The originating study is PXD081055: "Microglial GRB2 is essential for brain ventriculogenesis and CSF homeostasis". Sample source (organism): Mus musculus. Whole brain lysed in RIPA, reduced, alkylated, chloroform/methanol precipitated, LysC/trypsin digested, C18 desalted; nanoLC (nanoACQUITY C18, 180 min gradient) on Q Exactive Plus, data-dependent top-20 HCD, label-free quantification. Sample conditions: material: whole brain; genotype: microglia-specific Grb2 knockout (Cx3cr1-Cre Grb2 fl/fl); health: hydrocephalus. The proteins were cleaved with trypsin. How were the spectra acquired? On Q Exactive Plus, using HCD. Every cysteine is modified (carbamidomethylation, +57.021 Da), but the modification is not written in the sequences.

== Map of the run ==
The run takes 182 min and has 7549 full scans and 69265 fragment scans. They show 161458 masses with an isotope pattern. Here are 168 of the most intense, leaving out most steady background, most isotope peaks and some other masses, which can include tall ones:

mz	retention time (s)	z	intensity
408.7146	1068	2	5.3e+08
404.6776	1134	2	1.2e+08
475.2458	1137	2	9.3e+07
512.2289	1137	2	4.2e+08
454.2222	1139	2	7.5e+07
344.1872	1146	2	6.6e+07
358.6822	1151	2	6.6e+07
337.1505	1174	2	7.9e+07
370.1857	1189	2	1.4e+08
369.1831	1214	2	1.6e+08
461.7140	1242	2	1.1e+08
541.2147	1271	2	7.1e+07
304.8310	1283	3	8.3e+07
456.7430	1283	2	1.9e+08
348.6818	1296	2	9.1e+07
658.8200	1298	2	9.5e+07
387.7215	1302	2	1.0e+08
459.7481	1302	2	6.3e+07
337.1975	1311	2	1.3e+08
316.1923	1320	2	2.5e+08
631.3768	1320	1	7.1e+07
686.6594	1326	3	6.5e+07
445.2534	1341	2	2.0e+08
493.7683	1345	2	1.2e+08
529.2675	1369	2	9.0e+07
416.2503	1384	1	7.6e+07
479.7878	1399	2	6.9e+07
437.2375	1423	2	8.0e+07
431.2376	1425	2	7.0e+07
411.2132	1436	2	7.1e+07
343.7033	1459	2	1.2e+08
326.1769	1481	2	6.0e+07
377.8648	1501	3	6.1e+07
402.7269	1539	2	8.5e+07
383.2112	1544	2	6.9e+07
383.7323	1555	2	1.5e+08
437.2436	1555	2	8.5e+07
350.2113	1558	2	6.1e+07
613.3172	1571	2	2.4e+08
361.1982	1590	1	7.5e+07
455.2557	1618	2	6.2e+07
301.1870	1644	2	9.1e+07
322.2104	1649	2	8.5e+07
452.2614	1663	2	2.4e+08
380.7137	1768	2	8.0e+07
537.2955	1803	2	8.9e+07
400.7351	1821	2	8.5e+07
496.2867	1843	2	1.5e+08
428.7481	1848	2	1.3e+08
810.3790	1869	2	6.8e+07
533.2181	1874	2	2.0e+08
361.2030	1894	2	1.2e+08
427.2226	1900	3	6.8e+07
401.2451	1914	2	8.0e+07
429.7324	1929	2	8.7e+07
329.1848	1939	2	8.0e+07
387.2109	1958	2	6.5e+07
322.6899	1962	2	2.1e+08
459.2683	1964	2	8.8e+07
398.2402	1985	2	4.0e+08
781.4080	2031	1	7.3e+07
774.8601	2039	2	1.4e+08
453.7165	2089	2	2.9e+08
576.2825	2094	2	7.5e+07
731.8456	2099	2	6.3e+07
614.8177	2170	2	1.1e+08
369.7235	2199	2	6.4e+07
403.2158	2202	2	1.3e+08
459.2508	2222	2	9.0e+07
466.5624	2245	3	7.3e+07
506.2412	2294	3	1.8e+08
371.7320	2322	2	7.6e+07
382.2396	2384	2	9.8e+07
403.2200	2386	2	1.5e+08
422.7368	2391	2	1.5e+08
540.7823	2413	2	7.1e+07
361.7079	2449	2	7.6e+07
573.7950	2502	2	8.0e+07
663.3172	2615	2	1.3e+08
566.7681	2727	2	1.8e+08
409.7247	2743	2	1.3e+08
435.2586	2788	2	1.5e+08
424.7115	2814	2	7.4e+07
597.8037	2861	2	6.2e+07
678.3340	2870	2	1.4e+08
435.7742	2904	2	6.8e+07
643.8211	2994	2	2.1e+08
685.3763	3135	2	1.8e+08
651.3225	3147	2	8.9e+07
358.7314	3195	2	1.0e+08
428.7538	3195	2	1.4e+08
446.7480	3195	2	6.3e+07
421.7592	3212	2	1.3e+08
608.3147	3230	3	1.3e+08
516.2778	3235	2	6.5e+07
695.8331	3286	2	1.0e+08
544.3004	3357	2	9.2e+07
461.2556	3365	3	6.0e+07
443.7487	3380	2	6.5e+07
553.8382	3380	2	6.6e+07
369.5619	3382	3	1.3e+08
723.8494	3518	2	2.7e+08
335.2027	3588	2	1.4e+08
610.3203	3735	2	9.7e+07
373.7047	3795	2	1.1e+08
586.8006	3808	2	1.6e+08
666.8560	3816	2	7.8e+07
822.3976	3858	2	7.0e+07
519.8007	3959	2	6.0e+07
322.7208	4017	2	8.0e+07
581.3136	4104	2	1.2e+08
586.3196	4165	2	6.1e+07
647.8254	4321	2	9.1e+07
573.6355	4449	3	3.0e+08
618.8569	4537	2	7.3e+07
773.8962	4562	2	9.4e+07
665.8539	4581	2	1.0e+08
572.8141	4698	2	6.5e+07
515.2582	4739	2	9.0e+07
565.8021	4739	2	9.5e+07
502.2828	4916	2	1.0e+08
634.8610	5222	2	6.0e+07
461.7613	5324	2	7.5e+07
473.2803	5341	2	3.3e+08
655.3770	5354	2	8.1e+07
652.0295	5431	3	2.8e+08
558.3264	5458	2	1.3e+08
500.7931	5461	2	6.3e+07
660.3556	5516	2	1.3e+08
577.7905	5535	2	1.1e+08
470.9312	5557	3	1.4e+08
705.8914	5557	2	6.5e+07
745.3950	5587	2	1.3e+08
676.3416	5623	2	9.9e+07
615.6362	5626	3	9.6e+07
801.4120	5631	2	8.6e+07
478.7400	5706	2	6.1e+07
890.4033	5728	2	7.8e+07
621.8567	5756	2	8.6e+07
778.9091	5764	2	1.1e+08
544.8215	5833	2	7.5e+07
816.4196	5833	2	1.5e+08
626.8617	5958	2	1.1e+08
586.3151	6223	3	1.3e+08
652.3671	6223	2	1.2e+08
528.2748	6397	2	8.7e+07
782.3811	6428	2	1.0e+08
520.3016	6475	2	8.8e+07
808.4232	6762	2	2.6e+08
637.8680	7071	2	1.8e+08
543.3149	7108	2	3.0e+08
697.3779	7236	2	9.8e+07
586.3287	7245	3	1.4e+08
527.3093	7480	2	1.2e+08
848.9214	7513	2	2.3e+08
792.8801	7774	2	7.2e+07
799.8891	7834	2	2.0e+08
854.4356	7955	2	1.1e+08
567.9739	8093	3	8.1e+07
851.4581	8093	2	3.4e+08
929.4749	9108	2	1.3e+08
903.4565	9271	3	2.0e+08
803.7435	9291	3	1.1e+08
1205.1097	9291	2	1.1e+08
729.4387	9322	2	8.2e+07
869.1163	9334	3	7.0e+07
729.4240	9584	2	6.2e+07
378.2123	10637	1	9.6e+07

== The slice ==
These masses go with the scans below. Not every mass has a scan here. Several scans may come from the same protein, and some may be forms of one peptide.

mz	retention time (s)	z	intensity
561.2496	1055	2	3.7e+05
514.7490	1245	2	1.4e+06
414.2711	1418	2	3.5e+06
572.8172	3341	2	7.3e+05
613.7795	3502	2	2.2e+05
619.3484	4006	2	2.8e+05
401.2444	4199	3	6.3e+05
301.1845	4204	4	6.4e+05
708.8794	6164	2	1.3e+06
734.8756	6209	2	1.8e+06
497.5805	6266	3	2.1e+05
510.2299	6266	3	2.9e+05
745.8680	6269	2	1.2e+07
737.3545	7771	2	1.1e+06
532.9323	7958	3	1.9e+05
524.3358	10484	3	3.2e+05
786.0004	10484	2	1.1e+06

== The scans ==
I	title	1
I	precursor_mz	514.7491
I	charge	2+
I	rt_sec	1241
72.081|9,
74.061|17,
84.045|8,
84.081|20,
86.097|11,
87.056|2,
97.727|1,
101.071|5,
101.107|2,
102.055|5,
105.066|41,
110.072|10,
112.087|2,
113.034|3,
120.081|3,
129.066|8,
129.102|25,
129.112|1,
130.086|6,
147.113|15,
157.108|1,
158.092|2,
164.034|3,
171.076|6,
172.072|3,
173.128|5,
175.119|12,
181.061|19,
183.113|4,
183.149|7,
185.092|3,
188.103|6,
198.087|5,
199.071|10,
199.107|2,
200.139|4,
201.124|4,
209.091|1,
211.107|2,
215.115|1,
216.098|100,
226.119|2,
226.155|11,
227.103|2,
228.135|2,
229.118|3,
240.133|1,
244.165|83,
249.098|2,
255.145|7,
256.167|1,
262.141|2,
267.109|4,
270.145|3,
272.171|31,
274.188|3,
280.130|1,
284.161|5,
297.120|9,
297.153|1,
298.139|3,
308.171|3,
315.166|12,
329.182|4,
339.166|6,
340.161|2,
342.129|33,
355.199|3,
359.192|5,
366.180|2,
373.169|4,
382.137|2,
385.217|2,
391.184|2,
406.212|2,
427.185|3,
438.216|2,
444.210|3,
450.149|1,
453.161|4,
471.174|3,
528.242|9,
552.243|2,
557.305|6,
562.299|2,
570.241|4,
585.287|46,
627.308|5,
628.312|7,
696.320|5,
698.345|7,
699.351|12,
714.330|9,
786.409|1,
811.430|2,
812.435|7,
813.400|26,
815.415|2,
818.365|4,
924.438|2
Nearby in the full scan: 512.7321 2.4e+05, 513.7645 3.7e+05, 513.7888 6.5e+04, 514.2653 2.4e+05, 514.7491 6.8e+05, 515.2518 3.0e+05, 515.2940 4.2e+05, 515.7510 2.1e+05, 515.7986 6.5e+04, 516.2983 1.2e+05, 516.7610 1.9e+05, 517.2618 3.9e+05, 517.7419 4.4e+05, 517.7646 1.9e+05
ID: SQVEPEDPK [99%]
From: Opioid growth factor receptor (Ogfr, Q99PG2)
Interpreted peaks: 216.098 (b2) | 244.165 (y2) | 585.287 (y5) | 342.129 (internal PED) | 813.400 (y7) | 129.102 (y1-H2O) | 84.081 (immonium K-NH3) | 147.113 (y1) | 315.166 (b3) | 226.155 (y2-H2O) | 199.071 (b2-NH3) | 714.330 (y6) | 72.081 (immonium V) | 84.045 (immonium E-H2O) | 188.103 (a2) | 130.086 (y1-NH3) | 696.320 (y6-H2O) | 359.192 (y3) | 102.055 (immonium E) | 198.087 (b2-H2O) | 101.071 (immonium Q) | 200.139 (internal QV-CO) | 201.124 (internal VE-CO) | 298.139 (b3-NH3) | 229.118 (internal VE) | 471.174 (internal EPED) | 444.210 (b4) | 427.185 (b4-NH3) | 228.135 (internal QV) | 101.107 (immonium K) | 199.107 (internal EP-CO) | 211.107 (internal VE-H2O) | 227.103 (internal EP) | 924.438 (y8-NH3) | 297.153 (b3-H2O) | 209.091 (internal EP-H2O)
Probably co-isolated: TNLAVHEDK (2+), giving 262.141 (y2) | 329.182 (b3) | 391.184 (y3) | 528.242 (y4) | 627.308 (y5) | 698.345 (y6) | 811.430 (y7)

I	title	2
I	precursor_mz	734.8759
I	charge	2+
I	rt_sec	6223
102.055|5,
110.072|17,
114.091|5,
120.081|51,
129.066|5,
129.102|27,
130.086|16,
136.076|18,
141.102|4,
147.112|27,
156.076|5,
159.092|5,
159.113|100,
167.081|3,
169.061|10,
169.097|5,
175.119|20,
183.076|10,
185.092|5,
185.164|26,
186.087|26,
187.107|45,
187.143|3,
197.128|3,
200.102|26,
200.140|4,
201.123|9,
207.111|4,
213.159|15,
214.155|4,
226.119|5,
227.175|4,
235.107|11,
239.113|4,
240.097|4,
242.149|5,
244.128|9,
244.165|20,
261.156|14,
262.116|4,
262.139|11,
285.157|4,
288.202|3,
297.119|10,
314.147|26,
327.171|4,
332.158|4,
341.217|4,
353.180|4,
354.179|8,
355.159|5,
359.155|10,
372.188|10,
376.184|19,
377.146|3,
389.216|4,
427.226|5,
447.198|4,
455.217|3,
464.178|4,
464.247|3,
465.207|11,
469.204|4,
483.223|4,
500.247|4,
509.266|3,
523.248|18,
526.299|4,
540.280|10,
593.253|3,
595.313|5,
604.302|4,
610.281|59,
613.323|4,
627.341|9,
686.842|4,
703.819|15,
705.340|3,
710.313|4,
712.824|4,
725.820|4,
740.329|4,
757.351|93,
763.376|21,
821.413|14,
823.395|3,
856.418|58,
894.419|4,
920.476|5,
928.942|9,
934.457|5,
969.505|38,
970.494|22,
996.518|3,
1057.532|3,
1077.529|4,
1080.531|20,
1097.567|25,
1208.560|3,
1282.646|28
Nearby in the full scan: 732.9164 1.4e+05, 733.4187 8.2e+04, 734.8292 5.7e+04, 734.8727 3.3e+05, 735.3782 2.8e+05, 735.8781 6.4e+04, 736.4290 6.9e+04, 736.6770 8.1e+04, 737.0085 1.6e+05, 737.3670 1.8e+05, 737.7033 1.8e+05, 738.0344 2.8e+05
ID: SVGQQLVFSFNDK [99%]
From: Vesicle-fusing ATPase (Nsf, P46460)
Interpreted peaks: 159.113 (a2) | 757.351 (y6) | 610.281 (y5) | 856.418 (y7) | 120.081 (immonium F) | 187.107 (b2) | 969.505 (y8) | 1282.646 (y11) | 129.102 (y1-H2O) | 147.112 (y1) | 314.147 (internal GQQ) | 185.164 (internal LV-CO) | 186.087 (internal GQ) | 1097.567 (y9) | 1080.531 (y9-NH3) | 376.184 (y3) | 523.248 (y4) | 130.086 (y1-NH3) | 213.159 (internal LV) | 262.139 (y2) | 235.107 (internal FS) | 372.188 (b4) | 540.280 (y9-H2O²⁺) | 359.155 (y3-NH3) | 244.128 (b3) | 354.179 (b4-H2O) | 169.097 (b2-H2O) | 427.226 (internal GQQL) | 242.149 (internal QL) | 226.119 (b3-H2O) | 595.313 (b6-H2O) | 355.159 (b4-NH3) | 262.116 (internal FN) | 285.157 (internal VGQ) | 464.178 (internal SFND) | 341.217 (internal QLV) | 740.329 (y6-NH3) | 214.155 (internal QL-CO) | 613.323 (b6) | 604.302 (y10-H2O²⁺) | 500.247 (b5) | 207.111 (internal FS-CO) | 483.223 (b5-NH3) | 377.146 (internal FND) | 593.253 (y5-NH3)

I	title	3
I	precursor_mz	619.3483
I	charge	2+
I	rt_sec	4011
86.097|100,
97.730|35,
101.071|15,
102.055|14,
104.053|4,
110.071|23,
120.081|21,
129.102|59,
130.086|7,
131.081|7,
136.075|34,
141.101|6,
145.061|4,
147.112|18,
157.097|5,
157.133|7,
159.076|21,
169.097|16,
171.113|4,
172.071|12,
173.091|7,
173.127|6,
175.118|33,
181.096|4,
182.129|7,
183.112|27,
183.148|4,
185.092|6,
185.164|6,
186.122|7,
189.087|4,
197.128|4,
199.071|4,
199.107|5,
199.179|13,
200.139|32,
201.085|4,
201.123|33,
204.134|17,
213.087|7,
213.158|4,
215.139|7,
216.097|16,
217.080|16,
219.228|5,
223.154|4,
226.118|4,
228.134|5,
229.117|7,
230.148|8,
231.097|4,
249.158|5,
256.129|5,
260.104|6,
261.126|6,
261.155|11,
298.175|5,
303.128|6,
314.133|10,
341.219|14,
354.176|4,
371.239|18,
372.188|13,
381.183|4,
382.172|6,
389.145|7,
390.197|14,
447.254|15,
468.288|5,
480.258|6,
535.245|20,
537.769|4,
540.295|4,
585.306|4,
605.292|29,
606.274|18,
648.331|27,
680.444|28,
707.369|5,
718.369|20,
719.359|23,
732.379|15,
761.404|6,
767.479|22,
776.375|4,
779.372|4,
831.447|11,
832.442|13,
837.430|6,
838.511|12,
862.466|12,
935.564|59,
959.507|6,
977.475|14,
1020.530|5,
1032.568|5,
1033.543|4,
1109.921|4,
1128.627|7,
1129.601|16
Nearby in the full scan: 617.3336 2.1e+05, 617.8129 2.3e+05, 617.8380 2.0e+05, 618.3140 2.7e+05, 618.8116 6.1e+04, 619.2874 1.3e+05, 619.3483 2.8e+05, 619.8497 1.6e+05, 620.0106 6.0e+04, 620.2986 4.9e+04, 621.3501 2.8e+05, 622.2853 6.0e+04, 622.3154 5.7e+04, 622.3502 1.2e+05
ID: SAGSPASPLVPVR [99%]
From: Potassium/sodium hyperpolarization-activated cyclic nucleotide-gated channel 3 (Hcn3, O88705)
Interpreted peaks: 86.097 (immonium L/I) | 935.564 (y9) | 175.118 (y1) | 680.444 (y6) | 767.479 (y7) | 159.076 (b2) | 371.239 (y3) | 216.097 (b3) | 838.511 (y8) | 131.081 (a2) | 382.172 (b5-H2O) | 303.128 (b4) | 256.129 (internal SPA) | 298.175 (internal SPL) | 468.288 (y9²⁺)

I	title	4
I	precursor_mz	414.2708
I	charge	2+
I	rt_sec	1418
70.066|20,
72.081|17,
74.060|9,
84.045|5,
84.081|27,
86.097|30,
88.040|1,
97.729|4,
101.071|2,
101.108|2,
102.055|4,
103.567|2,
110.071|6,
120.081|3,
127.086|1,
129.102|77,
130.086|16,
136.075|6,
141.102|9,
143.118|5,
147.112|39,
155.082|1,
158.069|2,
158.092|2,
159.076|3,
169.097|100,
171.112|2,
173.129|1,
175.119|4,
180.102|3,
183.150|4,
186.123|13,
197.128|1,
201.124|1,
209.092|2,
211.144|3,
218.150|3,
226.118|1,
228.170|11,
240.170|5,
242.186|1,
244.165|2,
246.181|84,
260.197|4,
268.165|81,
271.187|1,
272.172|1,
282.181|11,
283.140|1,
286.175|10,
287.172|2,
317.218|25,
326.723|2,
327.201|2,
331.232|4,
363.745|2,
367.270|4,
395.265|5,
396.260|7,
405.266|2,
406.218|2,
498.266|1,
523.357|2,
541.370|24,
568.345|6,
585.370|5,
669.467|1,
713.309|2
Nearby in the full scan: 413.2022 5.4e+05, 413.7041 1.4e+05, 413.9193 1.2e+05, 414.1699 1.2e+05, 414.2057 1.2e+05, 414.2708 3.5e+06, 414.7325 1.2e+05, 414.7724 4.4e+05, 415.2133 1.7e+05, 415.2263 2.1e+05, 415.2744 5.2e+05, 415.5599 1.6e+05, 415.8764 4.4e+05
ID: TGKPIAIK [99%]
From: Cold shock domain-containing protein E1 (Csde1, Q91W50)
Interpreted peaks: 129.102 (y1-H2O) | 147.112 (y1) | 86.097 (immonium L/I) | 84.081 (immonium K-NH3) | 541.370 (y5) | 70.066 (immonium P) | 130.086 (y1-NH3) | 282.181 (internal PIA) | 74.060 (a1) | 396.260 (internal GKPI) | 568.345 (b6) | 395.265 (internal PIAI) | 260.197 (y2) | 331.232 (y3) | 159.076 (b2) | 101.108 (immonium K) | 287.172 (b3) | 363.745 (y7²⁺) | 405.266 (precursor-H2O²⁺) | 326.723 (y6-NH3²⁺) | 271.187 (y5²⁺) | 669.467 (y6) | 242.186 (y2-H2O)

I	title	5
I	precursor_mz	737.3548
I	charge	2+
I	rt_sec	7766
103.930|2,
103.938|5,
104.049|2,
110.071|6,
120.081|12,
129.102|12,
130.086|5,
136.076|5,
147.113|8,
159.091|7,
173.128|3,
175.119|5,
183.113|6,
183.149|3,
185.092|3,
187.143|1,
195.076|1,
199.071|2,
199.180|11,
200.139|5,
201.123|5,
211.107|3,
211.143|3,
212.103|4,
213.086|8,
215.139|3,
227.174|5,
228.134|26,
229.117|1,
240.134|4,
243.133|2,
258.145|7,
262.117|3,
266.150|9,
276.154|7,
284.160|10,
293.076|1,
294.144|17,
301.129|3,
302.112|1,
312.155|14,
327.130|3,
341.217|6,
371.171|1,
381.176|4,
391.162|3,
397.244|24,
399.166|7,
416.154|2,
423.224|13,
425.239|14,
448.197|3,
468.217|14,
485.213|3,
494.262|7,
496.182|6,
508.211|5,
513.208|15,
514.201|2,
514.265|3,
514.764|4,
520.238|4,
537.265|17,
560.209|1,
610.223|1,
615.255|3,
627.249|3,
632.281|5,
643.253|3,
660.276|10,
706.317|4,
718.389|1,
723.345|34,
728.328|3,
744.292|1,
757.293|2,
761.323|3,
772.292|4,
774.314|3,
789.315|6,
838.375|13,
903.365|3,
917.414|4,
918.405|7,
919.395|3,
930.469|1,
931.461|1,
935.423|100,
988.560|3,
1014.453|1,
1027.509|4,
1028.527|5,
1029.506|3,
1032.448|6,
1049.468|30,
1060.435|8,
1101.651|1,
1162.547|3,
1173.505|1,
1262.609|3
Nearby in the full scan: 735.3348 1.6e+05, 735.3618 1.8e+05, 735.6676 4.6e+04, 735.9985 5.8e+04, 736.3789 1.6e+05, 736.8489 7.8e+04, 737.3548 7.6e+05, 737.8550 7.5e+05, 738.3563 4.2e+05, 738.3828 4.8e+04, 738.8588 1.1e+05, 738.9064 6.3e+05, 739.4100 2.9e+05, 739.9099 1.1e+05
ID: (pyro)-QSIINPDWNFEK [99%]
From: Vesicle-fusing ATPase (Nsf, P46460)
Interpreted peaks: 935.423 (y7) | 723.345 (y5) | 1049.468 (y8) | 228.134 (internal IN) | 397.244 (a4) | 294.144 (b3-H2O) | 537.265 (y4) | 513.208 (internal NPDW) | 425.239 (b4) | 312.155 (b3) | 468.217 (y7²⁺) | 423.224 (y3) | 838.375 (y6) | 129.102 (y1-H2O) | 120.081 (immonium F) | 199.180 (internal II-CO) | 284.160 (a3) | 660.276 (internal PDWNF) | 213.086 (internal PD) | 147.113 (y1) | 918.405 (y7-NH3) | 258.145 (y2-H2O) | 399.166 (internal PDW) | 276.154 (y2) | 159.091 (immonium W) | 183.113 (internal SI-H2O) | 789.315 (internal PDWNFE) | 1032.448 (y8-NH3) | 341.217 (internal IIN) | 201.123 (internal SI) | 227.174 (internal II) | 200.139 (internal IN-CO) | 130.086 (y1-NH3) | 917.414 (y7-H2O) | 212.103 (internal NP) | 706.317 (y5-NH3) | 520.238 (y4-NH3) | 1162.547 (y9) | 301.129 (internal WN) | 391.162 (internal NFE) | 262.117 (internal NF) | 173.128 (internal SI-CO) | 185.092 (internal PD-CO) | 448.197 (internal WNF) | 327.130 (internal NPD) | 199.071 (b2) | 416.154 (internal DWN) | 302.112 (internal DW)

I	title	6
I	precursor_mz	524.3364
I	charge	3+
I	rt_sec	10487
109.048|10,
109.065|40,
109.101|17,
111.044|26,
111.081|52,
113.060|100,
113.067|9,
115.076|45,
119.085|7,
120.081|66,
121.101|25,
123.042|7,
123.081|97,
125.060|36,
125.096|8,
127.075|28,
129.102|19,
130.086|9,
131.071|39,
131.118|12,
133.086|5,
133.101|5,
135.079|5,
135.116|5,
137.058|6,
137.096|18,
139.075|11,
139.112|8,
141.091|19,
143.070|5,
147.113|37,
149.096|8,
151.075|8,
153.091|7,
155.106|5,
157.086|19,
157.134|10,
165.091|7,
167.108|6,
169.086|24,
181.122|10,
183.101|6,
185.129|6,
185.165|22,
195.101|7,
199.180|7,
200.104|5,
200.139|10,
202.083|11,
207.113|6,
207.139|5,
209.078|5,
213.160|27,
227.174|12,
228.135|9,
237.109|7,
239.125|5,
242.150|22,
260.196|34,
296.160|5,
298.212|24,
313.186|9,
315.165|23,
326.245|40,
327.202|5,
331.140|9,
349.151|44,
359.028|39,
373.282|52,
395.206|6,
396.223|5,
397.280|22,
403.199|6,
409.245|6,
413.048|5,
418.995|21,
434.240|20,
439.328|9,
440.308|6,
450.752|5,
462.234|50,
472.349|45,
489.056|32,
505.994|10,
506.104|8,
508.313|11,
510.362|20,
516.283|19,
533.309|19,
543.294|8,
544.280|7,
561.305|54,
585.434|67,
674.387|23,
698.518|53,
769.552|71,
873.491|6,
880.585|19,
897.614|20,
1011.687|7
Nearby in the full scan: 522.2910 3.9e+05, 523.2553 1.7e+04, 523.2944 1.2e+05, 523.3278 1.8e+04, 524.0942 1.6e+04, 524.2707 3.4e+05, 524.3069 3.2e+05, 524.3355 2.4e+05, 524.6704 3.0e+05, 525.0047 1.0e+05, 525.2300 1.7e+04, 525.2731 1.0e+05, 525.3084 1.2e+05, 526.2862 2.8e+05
ID: FSNLVLQALLVLLK [99%]
From: Vesicle-fusing ATPase (Nsf, P46460)
Interpreted peaks: 769.552 (y7) | 585.434 (y5) | 120.081 (immonium F) | 561.305 (b5) | 698.518 (y6) | 373.282 (y3) | 462.234 (b4) | 472.349 (y4) | 349.151 (b3) | 326.245 (internal LVL) | 147.113 (y1) | 260.196 (y2) | 298.212 (internal ALL) | 315.165 (internal SNL) | 674.387 (b6) | 397.280 (internal ALLV) | 897.614 (y8) | 434.240 (a4) | 880.585 (y8-NH3) | 533.309 (a5) | 129.102 (y1-H2O) | 331.140 (b3-H2O) | 130.086 (y1-NH3) | 313.186 (internal LQA) | 439.328 (internal LLVL) | 543.294 (b5-H2O) | 544.280 (b5-NH3) | 873.491 (b8) | 207.113 (a2) | 327.202 (internal NLV)

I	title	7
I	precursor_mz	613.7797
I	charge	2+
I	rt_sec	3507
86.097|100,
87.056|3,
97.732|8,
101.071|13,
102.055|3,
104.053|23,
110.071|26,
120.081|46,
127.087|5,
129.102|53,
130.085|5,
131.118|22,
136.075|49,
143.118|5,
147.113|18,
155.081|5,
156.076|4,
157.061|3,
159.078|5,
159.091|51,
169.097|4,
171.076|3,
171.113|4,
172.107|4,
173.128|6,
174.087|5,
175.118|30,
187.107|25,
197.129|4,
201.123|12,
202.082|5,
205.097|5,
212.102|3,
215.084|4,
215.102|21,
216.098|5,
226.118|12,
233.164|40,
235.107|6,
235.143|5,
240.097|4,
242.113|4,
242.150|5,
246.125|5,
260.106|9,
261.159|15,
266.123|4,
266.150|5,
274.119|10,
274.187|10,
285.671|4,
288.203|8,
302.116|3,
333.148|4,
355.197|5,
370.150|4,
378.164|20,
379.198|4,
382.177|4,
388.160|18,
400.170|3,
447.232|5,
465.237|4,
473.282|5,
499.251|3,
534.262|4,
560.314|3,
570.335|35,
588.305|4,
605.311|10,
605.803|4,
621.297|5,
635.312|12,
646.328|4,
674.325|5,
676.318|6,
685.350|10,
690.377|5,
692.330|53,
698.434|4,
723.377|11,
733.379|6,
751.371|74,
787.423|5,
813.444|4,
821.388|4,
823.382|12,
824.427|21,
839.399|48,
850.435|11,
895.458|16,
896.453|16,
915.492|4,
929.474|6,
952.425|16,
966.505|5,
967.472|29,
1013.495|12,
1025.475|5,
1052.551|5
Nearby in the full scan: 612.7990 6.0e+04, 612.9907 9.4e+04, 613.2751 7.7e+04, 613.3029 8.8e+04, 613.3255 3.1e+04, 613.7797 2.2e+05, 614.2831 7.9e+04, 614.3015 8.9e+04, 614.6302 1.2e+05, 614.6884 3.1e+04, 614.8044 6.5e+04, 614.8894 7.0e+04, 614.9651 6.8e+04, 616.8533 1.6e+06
ID: NSWFGTSGSQR [99%]
From: Serine protease HTRA2, mitochondrial (Htra2, Q9JIY5)
Interpreted peaks: 692.330 (y7) | 159.091 (immonium W) | 839.399 (y8) | 120.081 (immonium F) | 175.118 (y1) | 388.160 (b3) | 101.071 (immonium Q) | 635.312 (y6) | 1025.475 (y9) | 174.087 (a2) | 674.325 (y7-H2O) | 202.082 (b2) | 447.232 (y4) | 370.150 (b3-H2O) | 821.388 (y8-H2O) | 534.262 (y5) | 87.056 (a1)

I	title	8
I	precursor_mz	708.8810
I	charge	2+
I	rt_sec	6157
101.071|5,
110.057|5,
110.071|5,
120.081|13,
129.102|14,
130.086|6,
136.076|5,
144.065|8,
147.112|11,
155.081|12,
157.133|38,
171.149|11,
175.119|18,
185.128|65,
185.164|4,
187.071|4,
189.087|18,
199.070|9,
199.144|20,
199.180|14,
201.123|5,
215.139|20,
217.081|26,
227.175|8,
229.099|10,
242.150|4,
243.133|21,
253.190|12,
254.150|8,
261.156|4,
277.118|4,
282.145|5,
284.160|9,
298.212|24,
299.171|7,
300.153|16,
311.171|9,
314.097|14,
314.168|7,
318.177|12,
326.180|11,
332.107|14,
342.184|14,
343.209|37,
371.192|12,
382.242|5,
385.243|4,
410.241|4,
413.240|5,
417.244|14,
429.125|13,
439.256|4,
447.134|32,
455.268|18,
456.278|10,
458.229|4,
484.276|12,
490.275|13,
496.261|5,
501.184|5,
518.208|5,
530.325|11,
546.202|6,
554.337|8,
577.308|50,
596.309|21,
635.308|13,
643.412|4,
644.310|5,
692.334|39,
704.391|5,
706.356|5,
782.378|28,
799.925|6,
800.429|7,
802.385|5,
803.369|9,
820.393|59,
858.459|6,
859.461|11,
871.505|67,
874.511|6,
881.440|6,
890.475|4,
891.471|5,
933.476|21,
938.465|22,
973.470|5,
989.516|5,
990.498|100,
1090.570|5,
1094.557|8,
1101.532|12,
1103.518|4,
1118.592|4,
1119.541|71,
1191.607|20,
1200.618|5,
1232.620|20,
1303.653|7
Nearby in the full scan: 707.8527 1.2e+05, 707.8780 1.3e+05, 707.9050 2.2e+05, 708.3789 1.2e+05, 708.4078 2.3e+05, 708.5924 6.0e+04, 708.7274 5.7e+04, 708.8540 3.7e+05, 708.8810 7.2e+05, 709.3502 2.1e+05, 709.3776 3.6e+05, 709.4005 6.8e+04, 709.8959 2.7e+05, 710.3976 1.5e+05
ID: LAIEGLQDSFPAR [99%]
From: Clavesin-2 (Clvs2, Q8BG92) (or a close relative)
Interpreted peaks: 990.498 (y9) | 1119.541 (y10) | 185.128 (b2) | 820.393 (y7) | 577.308 (y5) | 692.334 (y6) | 157.133 (a2) | 343.209 (y3) | 298.212 (b3) | 243.133 (internal IE) | 933.476 (y8) | 215.139 (internal IE-CO) | 1232.620 (y11) | 175.119 (y1) | 300.153 (internal IEG) | 490.275 (y4) | 120.081 (immonium F) | 1101.532 (y10-H2O) | 371.192 (internal AIEG) | 484.276 (b5) | 326.180 (y3-NH3) | 456.278 (a5) | 803.369 (y7-NH3) | 1303.653 (y12) | 314.168 (internal AIE) | 299.171 (internal GLQ) | 101.071 (immonium Q) | 413.240 (internal IEGL) | 973.470 (y9-NH3) | 282.145 (internal IEG-H2O) | 802.385 (y7-H2O) | 187.071 (internal EG) | 242.150 (internal LQ)

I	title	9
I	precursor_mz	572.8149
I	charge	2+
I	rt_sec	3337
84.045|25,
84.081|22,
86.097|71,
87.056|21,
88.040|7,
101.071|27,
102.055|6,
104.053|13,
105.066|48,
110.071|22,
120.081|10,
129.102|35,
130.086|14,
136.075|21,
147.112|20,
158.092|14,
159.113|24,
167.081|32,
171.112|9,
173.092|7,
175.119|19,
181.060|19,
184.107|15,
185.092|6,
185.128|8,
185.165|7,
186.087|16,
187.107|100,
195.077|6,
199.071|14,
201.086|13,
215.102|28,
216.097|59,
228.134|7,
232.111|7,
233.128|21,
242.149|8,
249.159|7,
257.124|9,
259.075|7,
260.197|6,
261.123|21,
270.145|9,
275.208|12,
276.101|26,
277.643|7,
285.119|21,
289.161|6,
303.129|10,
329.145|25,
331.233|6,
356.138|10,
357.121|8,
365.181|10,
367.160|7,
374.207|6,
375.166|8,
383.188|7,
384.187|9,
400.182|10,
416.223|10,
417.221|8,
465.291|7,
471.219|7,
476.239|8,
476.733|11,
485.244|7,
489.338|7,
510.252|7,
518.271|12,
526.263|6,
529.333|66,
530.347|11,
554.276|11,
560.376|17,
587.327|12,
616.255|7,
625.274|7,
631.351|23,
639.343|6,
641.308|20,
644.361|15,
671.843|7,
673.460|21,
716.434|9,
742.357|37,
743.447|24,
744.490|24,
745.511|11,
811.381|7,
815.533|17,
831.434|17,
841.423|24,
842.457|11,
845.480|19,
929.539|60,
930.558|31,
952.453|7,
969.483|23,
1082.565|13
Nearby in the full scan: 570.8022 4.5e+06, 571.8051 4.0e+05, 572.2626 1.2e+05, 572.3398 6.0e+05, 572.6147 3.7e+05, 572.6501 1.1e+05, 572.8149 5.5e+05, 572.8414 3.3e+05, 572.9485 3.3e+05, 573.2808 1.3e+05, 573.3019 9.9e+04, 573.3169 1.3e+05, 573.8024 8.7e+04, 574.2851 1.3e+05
ID: SQSVVDPTALK [99%]
From: Clavesin-2 (Clvs2, Q8BG92)
Interpreted peaks: 86.097 (immonium L/I) | 529.333 (y5) | 216.097 (b2) | 129.102 (y1-H2O) | 101.071 (immonium Q) | 84.045 (immonium Q-NH3) | 84.081 (immonium K-NH3) | 285.119 (b3-H2O) | 147.112 (y1) | 644.361 (y6) | 130.086 (y1-NH3) | 199.071 (b2-NH3) | 303.129 (b3) | 384.187 (b4-H2O) | 270.145 (internal PTA) | 88.040 (immonium D) | 331.233 (y3) | 260.197 (y2)

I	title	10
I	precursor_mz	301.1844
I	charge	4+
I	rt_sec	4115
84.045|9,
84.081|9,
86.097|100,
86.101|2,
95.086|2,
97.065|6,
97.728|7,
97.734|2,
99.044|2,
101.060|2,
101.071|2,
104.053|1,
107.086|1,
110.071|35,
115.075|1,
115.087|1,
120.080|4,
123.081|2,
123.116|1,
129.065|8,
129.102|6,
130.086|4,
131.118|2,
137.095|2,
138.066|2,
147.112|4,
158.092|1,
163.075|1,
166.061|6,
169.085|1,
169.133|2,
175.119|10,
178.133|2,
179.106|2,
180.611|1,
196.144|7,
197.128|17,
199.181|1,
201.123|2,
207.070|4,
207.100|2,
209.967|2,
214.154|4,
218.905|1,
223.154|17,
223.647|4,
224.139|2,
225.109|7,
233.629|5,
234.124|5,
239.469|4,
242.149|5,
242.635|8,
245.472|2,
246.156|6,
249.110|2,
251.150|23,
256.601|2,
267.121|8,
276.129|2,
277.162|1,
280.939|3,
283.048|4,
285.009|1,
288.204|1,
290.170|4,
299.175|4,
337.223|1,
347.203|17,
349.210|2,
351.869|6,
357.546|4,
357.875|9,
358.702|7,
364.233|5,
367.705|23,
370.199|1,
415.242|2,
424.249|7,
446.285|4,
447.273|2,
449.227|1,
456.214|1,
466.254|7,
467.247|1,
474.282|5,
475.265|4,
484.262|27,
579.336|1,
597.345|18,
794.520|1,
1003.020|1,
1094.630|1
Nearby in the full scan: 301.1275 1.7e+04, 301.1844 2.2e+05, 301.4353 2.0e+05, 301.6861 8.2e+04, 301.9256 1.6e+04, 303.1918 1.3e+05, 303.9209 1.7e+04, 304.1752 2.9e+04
ID: LQILHIHTAR [99%]
From: Vesicle-fusing ATPase (Nsf, P46460)
Interpreted peaks: 86.097 (immonium L/I) | 110.071 (immonium H) | 484.262 (y4) | 251.150 (internal LH) | 367.705 (y6²⁺) | 597.345 (y5) | 347.203 (y3) | 223.154 (internal LH-CO) | 175.119 (y1) | 84.045 (immonium Q-NH3) | 242.635 (y4²⁺) | 424.249 (y7²⁺) | 466.254 (y4-H2O) | 358.702 (y6-H2O²⁺) | 246.156 (y2) | 364.233 (internal ILH) | 234.124 (y4-NH3²⁺) | 233.629 (y4-H2O²⁺) | 242.149 (b2) | 299.175 (y5²⁺) | 214.154 (a2) | 290.170 (y5-H2O²⁺) | 415.242 (y7-H2O²⁺) | 224.139 (b2-H2O) | 101.071 (immonium Q) | 245.472 (y6³⁺) | 337.223 (b3-H2O) | 579.336 (y5-H2O) | 158.092 (y1-NH3)

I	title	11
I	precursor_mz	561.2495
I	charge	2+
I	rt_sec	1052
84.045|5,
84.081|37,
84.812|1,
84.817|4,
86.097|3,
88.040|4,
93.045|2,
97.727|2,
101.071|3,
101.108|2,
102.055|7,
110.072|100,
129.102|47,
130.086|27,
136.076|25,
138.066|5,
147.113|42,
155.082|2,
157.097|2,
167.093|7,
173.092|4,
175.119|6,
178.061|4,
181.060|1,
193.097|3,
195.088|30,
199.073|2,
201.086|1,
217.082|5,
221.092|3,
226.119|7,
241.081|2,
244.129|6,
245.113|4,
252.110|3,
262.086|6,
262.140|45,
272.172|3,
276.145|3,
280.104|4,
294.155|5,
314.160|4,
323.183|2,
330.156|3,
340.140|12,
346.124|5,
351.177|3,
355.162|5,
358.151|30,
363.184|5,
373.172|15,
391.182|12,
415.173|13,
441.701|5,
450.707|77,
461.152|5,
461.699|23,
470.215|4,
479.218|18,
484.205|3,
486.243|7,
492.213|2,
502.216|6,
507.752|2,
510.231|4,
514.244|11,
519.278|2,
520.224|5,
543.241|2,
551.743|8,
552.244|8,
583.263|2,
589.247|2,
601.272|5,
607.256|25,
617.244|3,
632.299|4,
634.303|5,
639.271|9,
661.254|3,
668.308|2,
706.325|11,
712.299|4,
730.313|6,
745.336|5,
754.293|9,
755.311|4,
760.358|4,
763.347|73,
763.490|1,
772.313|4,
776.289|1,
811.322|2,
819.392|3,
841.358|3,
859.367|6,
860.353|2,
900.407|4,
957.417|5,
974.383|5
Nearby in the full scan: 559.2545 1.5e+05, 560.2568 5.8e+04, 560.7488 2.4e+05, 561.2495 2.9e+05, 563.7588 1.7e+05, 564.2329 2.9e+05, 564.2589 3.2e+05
ID: YGHGVSEEDK with an M+1 precursor [90%] or KDDEEKDDK [5%]
More than one sequence is compatible with the scan.
From: Contactin-1 (Cntn1, P12960)
Interpreted peaks under the best match: 110.072 (immonium H) | 450.707 (y8²⁺) | 763.347 (y7) | 129.102 (y1-H2O) | 262.140 (y2) | 147.113 (y1) | 84.081 (immonium K-NH3) | 358.151 (b3) | 195.088 (internal GH) | 130.086 (y1-NH3) | 136.076 (immonium Y) | 607.256 (y5) | 479.218 (y9²⁺) | 373.172 (y3-H2O) | 415.173 (b4) | 391.182 (y3) | 340.140 (b3-H2O) | 514.244 (b5) | 706.325 (y6) | 552.244 (precursor-H2O²⁺ M+1) | 551.743 (precursor-H2O²⁺) | 102.055 (immonium E) | 486.243 (a5) | 167.093 (internal GH-CO) | 244.129 (y2-H2O) | 730.313 (b7) | 502.216 (y4-H2O) | 294.155 (internal HGV) | 520.224 (y4) | 974.383 (b9) | 441.701 (y8-H2O²⁺) | 745.336 (y7-H2O) | 84.045 (immonium E-H2O) | 217.082 (internal SE) | 346.124 (internal SEE) | 601.272 (b6) | 461.152 (internal SEED) | 88.040 (immonium D) | 900.407 (y8) | 245.113 (y2-NH3) | 470.215 (y9-H2O²⁺) | 712.299 (b7-H2O) | 193.097 (a2) | 351.177 (internal GHGV) | 221.092 (b2) | 252.110 (internal GHG) | 330.156 (a3) | 199.073 (internal SE-H2O) | 101.108 (immonium K) | 157.097 (internal GV) | 589.247 (y5-H2O) | 583.263 (b6-H2O)

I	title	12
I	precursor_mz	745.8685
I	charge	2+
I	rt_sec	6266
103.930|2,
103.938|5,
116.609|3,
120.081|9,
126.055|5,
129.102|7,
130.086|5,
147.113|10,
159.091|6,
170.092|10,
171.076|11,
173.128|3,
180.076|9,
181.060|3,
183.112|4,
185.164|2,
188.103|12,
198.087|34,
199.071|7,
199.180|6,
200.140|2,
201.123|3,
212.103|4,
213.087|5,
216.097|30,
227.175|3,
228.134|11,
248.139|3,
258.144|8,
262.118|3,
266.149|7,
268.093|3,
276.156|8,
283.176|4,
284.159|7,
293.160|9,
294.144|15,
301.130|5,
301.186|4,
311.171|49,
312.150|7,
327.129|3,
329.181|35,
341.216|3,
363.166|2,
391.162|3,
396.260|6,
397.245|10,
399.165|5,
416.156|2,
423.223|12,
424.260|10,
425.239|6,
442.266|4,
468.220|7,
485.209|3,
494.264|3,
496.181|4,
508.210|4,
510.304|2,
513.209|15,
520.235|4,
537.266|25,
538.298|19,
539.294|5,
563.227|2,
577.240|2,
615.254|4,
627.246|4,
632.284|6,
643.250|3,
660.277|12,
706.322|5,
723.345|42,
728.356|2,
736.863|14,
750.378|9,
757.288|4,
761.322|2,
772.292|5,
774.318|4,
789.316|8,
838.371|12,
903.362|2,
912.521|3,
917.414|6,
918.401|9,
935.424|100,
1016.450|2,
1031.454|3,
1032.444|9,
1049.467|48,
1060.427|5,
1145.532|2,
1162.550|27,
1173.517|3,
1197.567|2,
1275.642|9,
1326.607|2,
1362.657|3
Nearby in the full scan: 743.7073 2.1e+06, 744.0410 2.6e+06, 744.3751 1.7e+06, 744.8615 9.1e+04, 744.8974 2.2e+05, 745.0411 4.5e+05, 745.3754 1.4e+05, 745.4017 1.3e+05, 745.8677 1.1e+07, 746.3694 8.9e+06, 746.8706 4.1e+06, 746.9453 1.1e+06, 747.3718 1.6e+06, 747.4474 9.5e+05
Relative to scan 5, the neutral mass is about 17.03 Da heavier. Recurring here: that scan's y3, y4, y5, y6, y7, y7²⁺, y8 and y9. Shifted by that mass: that scan's b2 to 216.097, b3 to 329.181, b4 to 442.266.
ID: QSIINPDWNFEK [99%]
From: Vesicle-fusing ATPase (Nsf, P46460)
Interpreted peaks: 935.424 (y7) | 311.171 (b3-H2O) | 1049.467 (y8) | 723.345 (y5) | 329.181 (b3) | 198.087 (b2-H2O) | 216.097 (b2) | 1162.550 (y9) | 537.266 (y4) | 538.298 (b5-H2O) | 513.209 (internal NPDW) | 736.863 (precursor-H2O²⁺) | 188.103 (a2) | 838.371 (y6) | 423.223 (y3) | 660.277 (internal PDWNF) | 228.134 (internal IN) | 147.113 (y1) | 1032.444 (y8-NH3) | 1275.642 (y10) | 120.081 (immonium F) | 750.378 (b7-H2O) | 918.401 (y7-NH3) | 789.316 (internal PDWNFE) | 276.156 (y2) | 258.144 (y2-H2O) | 468.220 (y7²⁺) | 129.102 (y1-H2O) | 199.071 (b2-NH3) | 159.091 (immonium W) | 199.180 (internal II-CO) | 425.239 (b4-NH3) | 917.414 (y7-H2O) | 399.165 (internal PDW) | 213.087 (internal PD) | 130.086 (y1-NH3) | 301.130 (internal WN) | 706.322 (y5-NH3) | 301.186 (a3) | 212.103 (internal NP) | 442.266 (b4) | 520.235 (y4-NH3) | 183.112 (internal SI-H2O) | 262.118 (internal NF) | 341.216 (internal IIN) | 327.129 (internal NPD) | 1362.657 (y11) | 201.123 (internal SI) | 1031.454 (y8-H2O) | 227.175 (internal II) | 173.128 (internal SI-CO) | 391.162 (internal NFE) | 1145.532 (y9-NH3) | 1197.567 (b10-H2O) | 1326.607 (b11-H2O) | 416.156 (internal DWN) | 200.140 (internal IN-CO) | 577.240 (internal WNFE) | 563.227 (internal DWNF)

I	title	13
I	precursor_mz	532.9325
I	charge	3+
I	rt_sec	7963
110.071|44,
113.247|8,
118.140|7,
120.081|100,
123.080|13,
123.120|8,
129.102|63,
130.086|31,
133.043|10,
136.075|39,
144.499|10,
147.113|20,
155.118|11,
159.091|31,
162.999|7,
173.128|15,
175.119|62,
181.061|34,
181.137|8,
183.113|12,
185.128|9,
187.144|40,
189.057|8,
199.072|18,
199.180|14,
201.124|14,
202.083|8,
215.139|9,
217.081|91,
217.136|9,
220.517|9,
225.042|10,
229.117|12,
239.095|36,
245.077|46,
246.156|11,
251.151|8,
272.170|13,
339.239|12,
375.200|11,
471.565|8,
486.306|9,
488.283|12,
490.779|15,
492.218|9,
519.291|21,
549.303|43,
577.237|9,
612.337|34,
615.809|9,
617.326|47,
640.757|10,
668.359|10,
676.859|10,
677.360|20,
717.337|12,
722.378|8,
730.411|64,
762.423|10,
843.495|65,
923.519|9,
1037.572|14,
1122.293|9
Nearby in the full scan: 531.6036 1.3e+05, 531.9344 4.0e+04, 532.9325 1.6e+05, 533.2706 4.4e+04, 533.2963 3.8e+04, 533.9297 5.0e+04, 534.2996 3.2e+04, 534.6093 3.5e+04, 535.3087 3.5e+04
ID: DEESVGHLLEEALR [99%]
From: D-ribitol-5-phosphate cytidylyltransferase (Crppa, Q5RJG7)
Interpreted peaks: 217.081 (a2) | 843.495 (y7) | 730.411 (y6) | 175.119 (y1) | 617.326 (y5) | 245.077 (b2) | 110.071 (immonium H) | 612.337 (y11²⁺) | 519.291 (y9²⁺) | 490.779 (y8²⁺) | 1037.572 (y9) | 488.283 (y4) | 676.859 (y12²⁺)

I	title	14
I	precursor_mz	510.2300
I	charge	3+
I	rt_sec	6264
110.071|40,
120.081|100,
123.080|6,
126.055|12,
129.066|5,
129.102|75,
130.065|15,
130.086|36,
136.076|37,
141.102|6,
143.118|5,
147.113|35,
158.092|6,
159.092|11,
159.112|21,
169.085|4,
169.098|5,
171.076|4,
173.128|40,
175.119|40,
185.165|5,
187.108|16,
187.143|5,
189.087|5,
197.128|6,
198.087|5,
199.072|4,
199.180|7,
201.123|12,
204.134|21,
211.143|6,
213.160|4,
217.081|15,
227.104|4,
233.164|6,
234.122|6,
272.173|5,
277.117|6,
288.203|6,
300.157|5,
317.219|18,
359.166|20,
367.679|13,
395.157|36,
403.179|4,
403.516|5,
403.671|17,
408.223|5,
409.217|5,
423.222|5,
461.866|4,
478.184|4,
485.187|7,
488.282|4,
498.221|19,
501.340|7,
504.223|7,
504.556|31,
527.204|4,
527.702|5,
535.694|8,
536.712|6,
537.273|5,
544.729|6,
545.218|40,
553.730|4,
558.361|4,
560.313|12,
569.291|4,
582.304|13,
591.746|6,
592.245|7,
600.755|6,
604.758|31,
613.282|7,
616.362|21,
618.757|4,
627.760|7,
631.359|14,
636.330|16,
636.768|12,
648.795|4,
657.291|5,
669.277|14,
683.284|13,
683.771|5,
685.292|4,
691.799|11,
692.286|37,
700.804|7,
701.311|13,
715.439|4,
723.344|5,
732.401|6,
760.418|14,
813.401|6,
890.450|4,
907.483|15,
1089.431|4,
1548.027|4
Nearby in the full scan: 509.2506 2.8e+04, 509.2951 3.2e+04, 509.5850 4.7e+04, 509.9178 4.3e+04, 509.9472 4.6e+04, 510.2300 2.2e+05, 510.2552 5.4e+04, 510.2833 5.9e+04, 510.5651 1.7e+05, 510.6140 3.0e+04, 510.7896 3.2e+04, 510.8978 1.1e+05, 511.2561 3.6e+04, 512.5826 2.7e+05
Relative to scan 12, this peptide measures about 37.95 Da heavier. Recurring here: that scan's y1, y3, y4 and y5.
ID: QSIINPDWNFEK with a calcium ion in place of two protons (+37.947 Da); the site is not settled [90%]
From: Vesicle-fusing ATPase (Nsf, P46460)
Interpreted peaks: 120.081 (immonium F) | 129.102 (y1-H2O) | 692.286 (y11-NH3²⁺) | 130.086 (y1-NH3) | 147.113 (y1) | 504.556 (precursor-NH3³⁺) | 636.330 (b6-NH3) | 691.799 (y11-H2O²⁺) | 159.092 (immonium W) | 535.694 (y8-NH3²⁺) | 592.245 (y9-NH3²⁺) | 504.223 (precursor-H2O³⁺) | 700.804 (y11²⁺) | 600.755 (y9²⁺) | 591.746 (y9-H2O²⁺) | 198.087 (b2-H2O) | 423.222 (y3) | 657.291 (y10²⁺) | 723.344 (y5) | 537.273 (y4) | 648.795 (y10-NH3²⁺) | 1089.431 (b9-NH3) | 478.184 (y7-H2O²⁺) | 199.072 (b2-NH3)

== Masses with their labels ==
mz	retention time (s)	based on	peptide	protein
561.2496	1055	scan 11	YGHGVSEEDK with an M+1 precursor	Cntn1
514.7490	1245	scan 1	SQVEPEDPK	Ogfr
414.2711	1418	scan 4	TGKPIAIK	Csde1
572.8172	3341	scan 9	SQSVVDPTALK	Clvs2
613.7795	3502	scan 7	NSWFGTSGSQR	Htra2
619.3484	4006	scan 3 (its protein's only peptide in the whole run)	SAGSPASPLVPVR	Hcn3 (rests on one peptide)
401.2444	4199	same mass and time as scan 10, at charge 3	LQILHIHTAR	Nsf
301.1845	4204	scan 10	LQILHIHTAR	Nsf
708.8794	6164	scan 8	LAIEGLQDSFPAR	Clvs2 (or a close relative)
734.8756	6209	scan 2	SVGQQLVFSFNDK	Nsf
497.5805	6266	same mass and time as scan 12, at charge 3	QSIINPDWNFEK	Nsf
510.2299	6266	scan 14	QSIINPDWNFEK + a calcium ion in place of two protons (+37.947 Da) (site open)	Nsf
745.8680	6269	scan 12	QSIINPDWNFEK	Nsf
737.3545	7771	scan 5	(pyro)-QSIINPDWNFEK	Nsf
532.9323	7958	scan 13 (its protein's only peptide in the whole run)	DEESVGHLLEEALR	Crppa (rests on one peptide)
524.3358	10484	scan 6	FSNLVLQALLVLLK	Nsf
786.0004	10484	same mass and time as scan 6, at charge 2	FSNLVLQALLVLLK	Nsf

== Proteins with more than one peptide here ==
- Scans 2, 5, 6, 10, 12 and 14: 4 peptides of Vesicle-fusing ATPase (Nsf, P46460). These scans cover residues 131-143, 206-217, 404-413 and 618-631 of its 744 residues.
- Scans 8 and 9: 2 peptides of Clavesin-2 (Clvs2, Q8BG92). These scans cover residues 182-194 and 300-310 of its 327 residues. 1 of the peptides could also come from a close relative.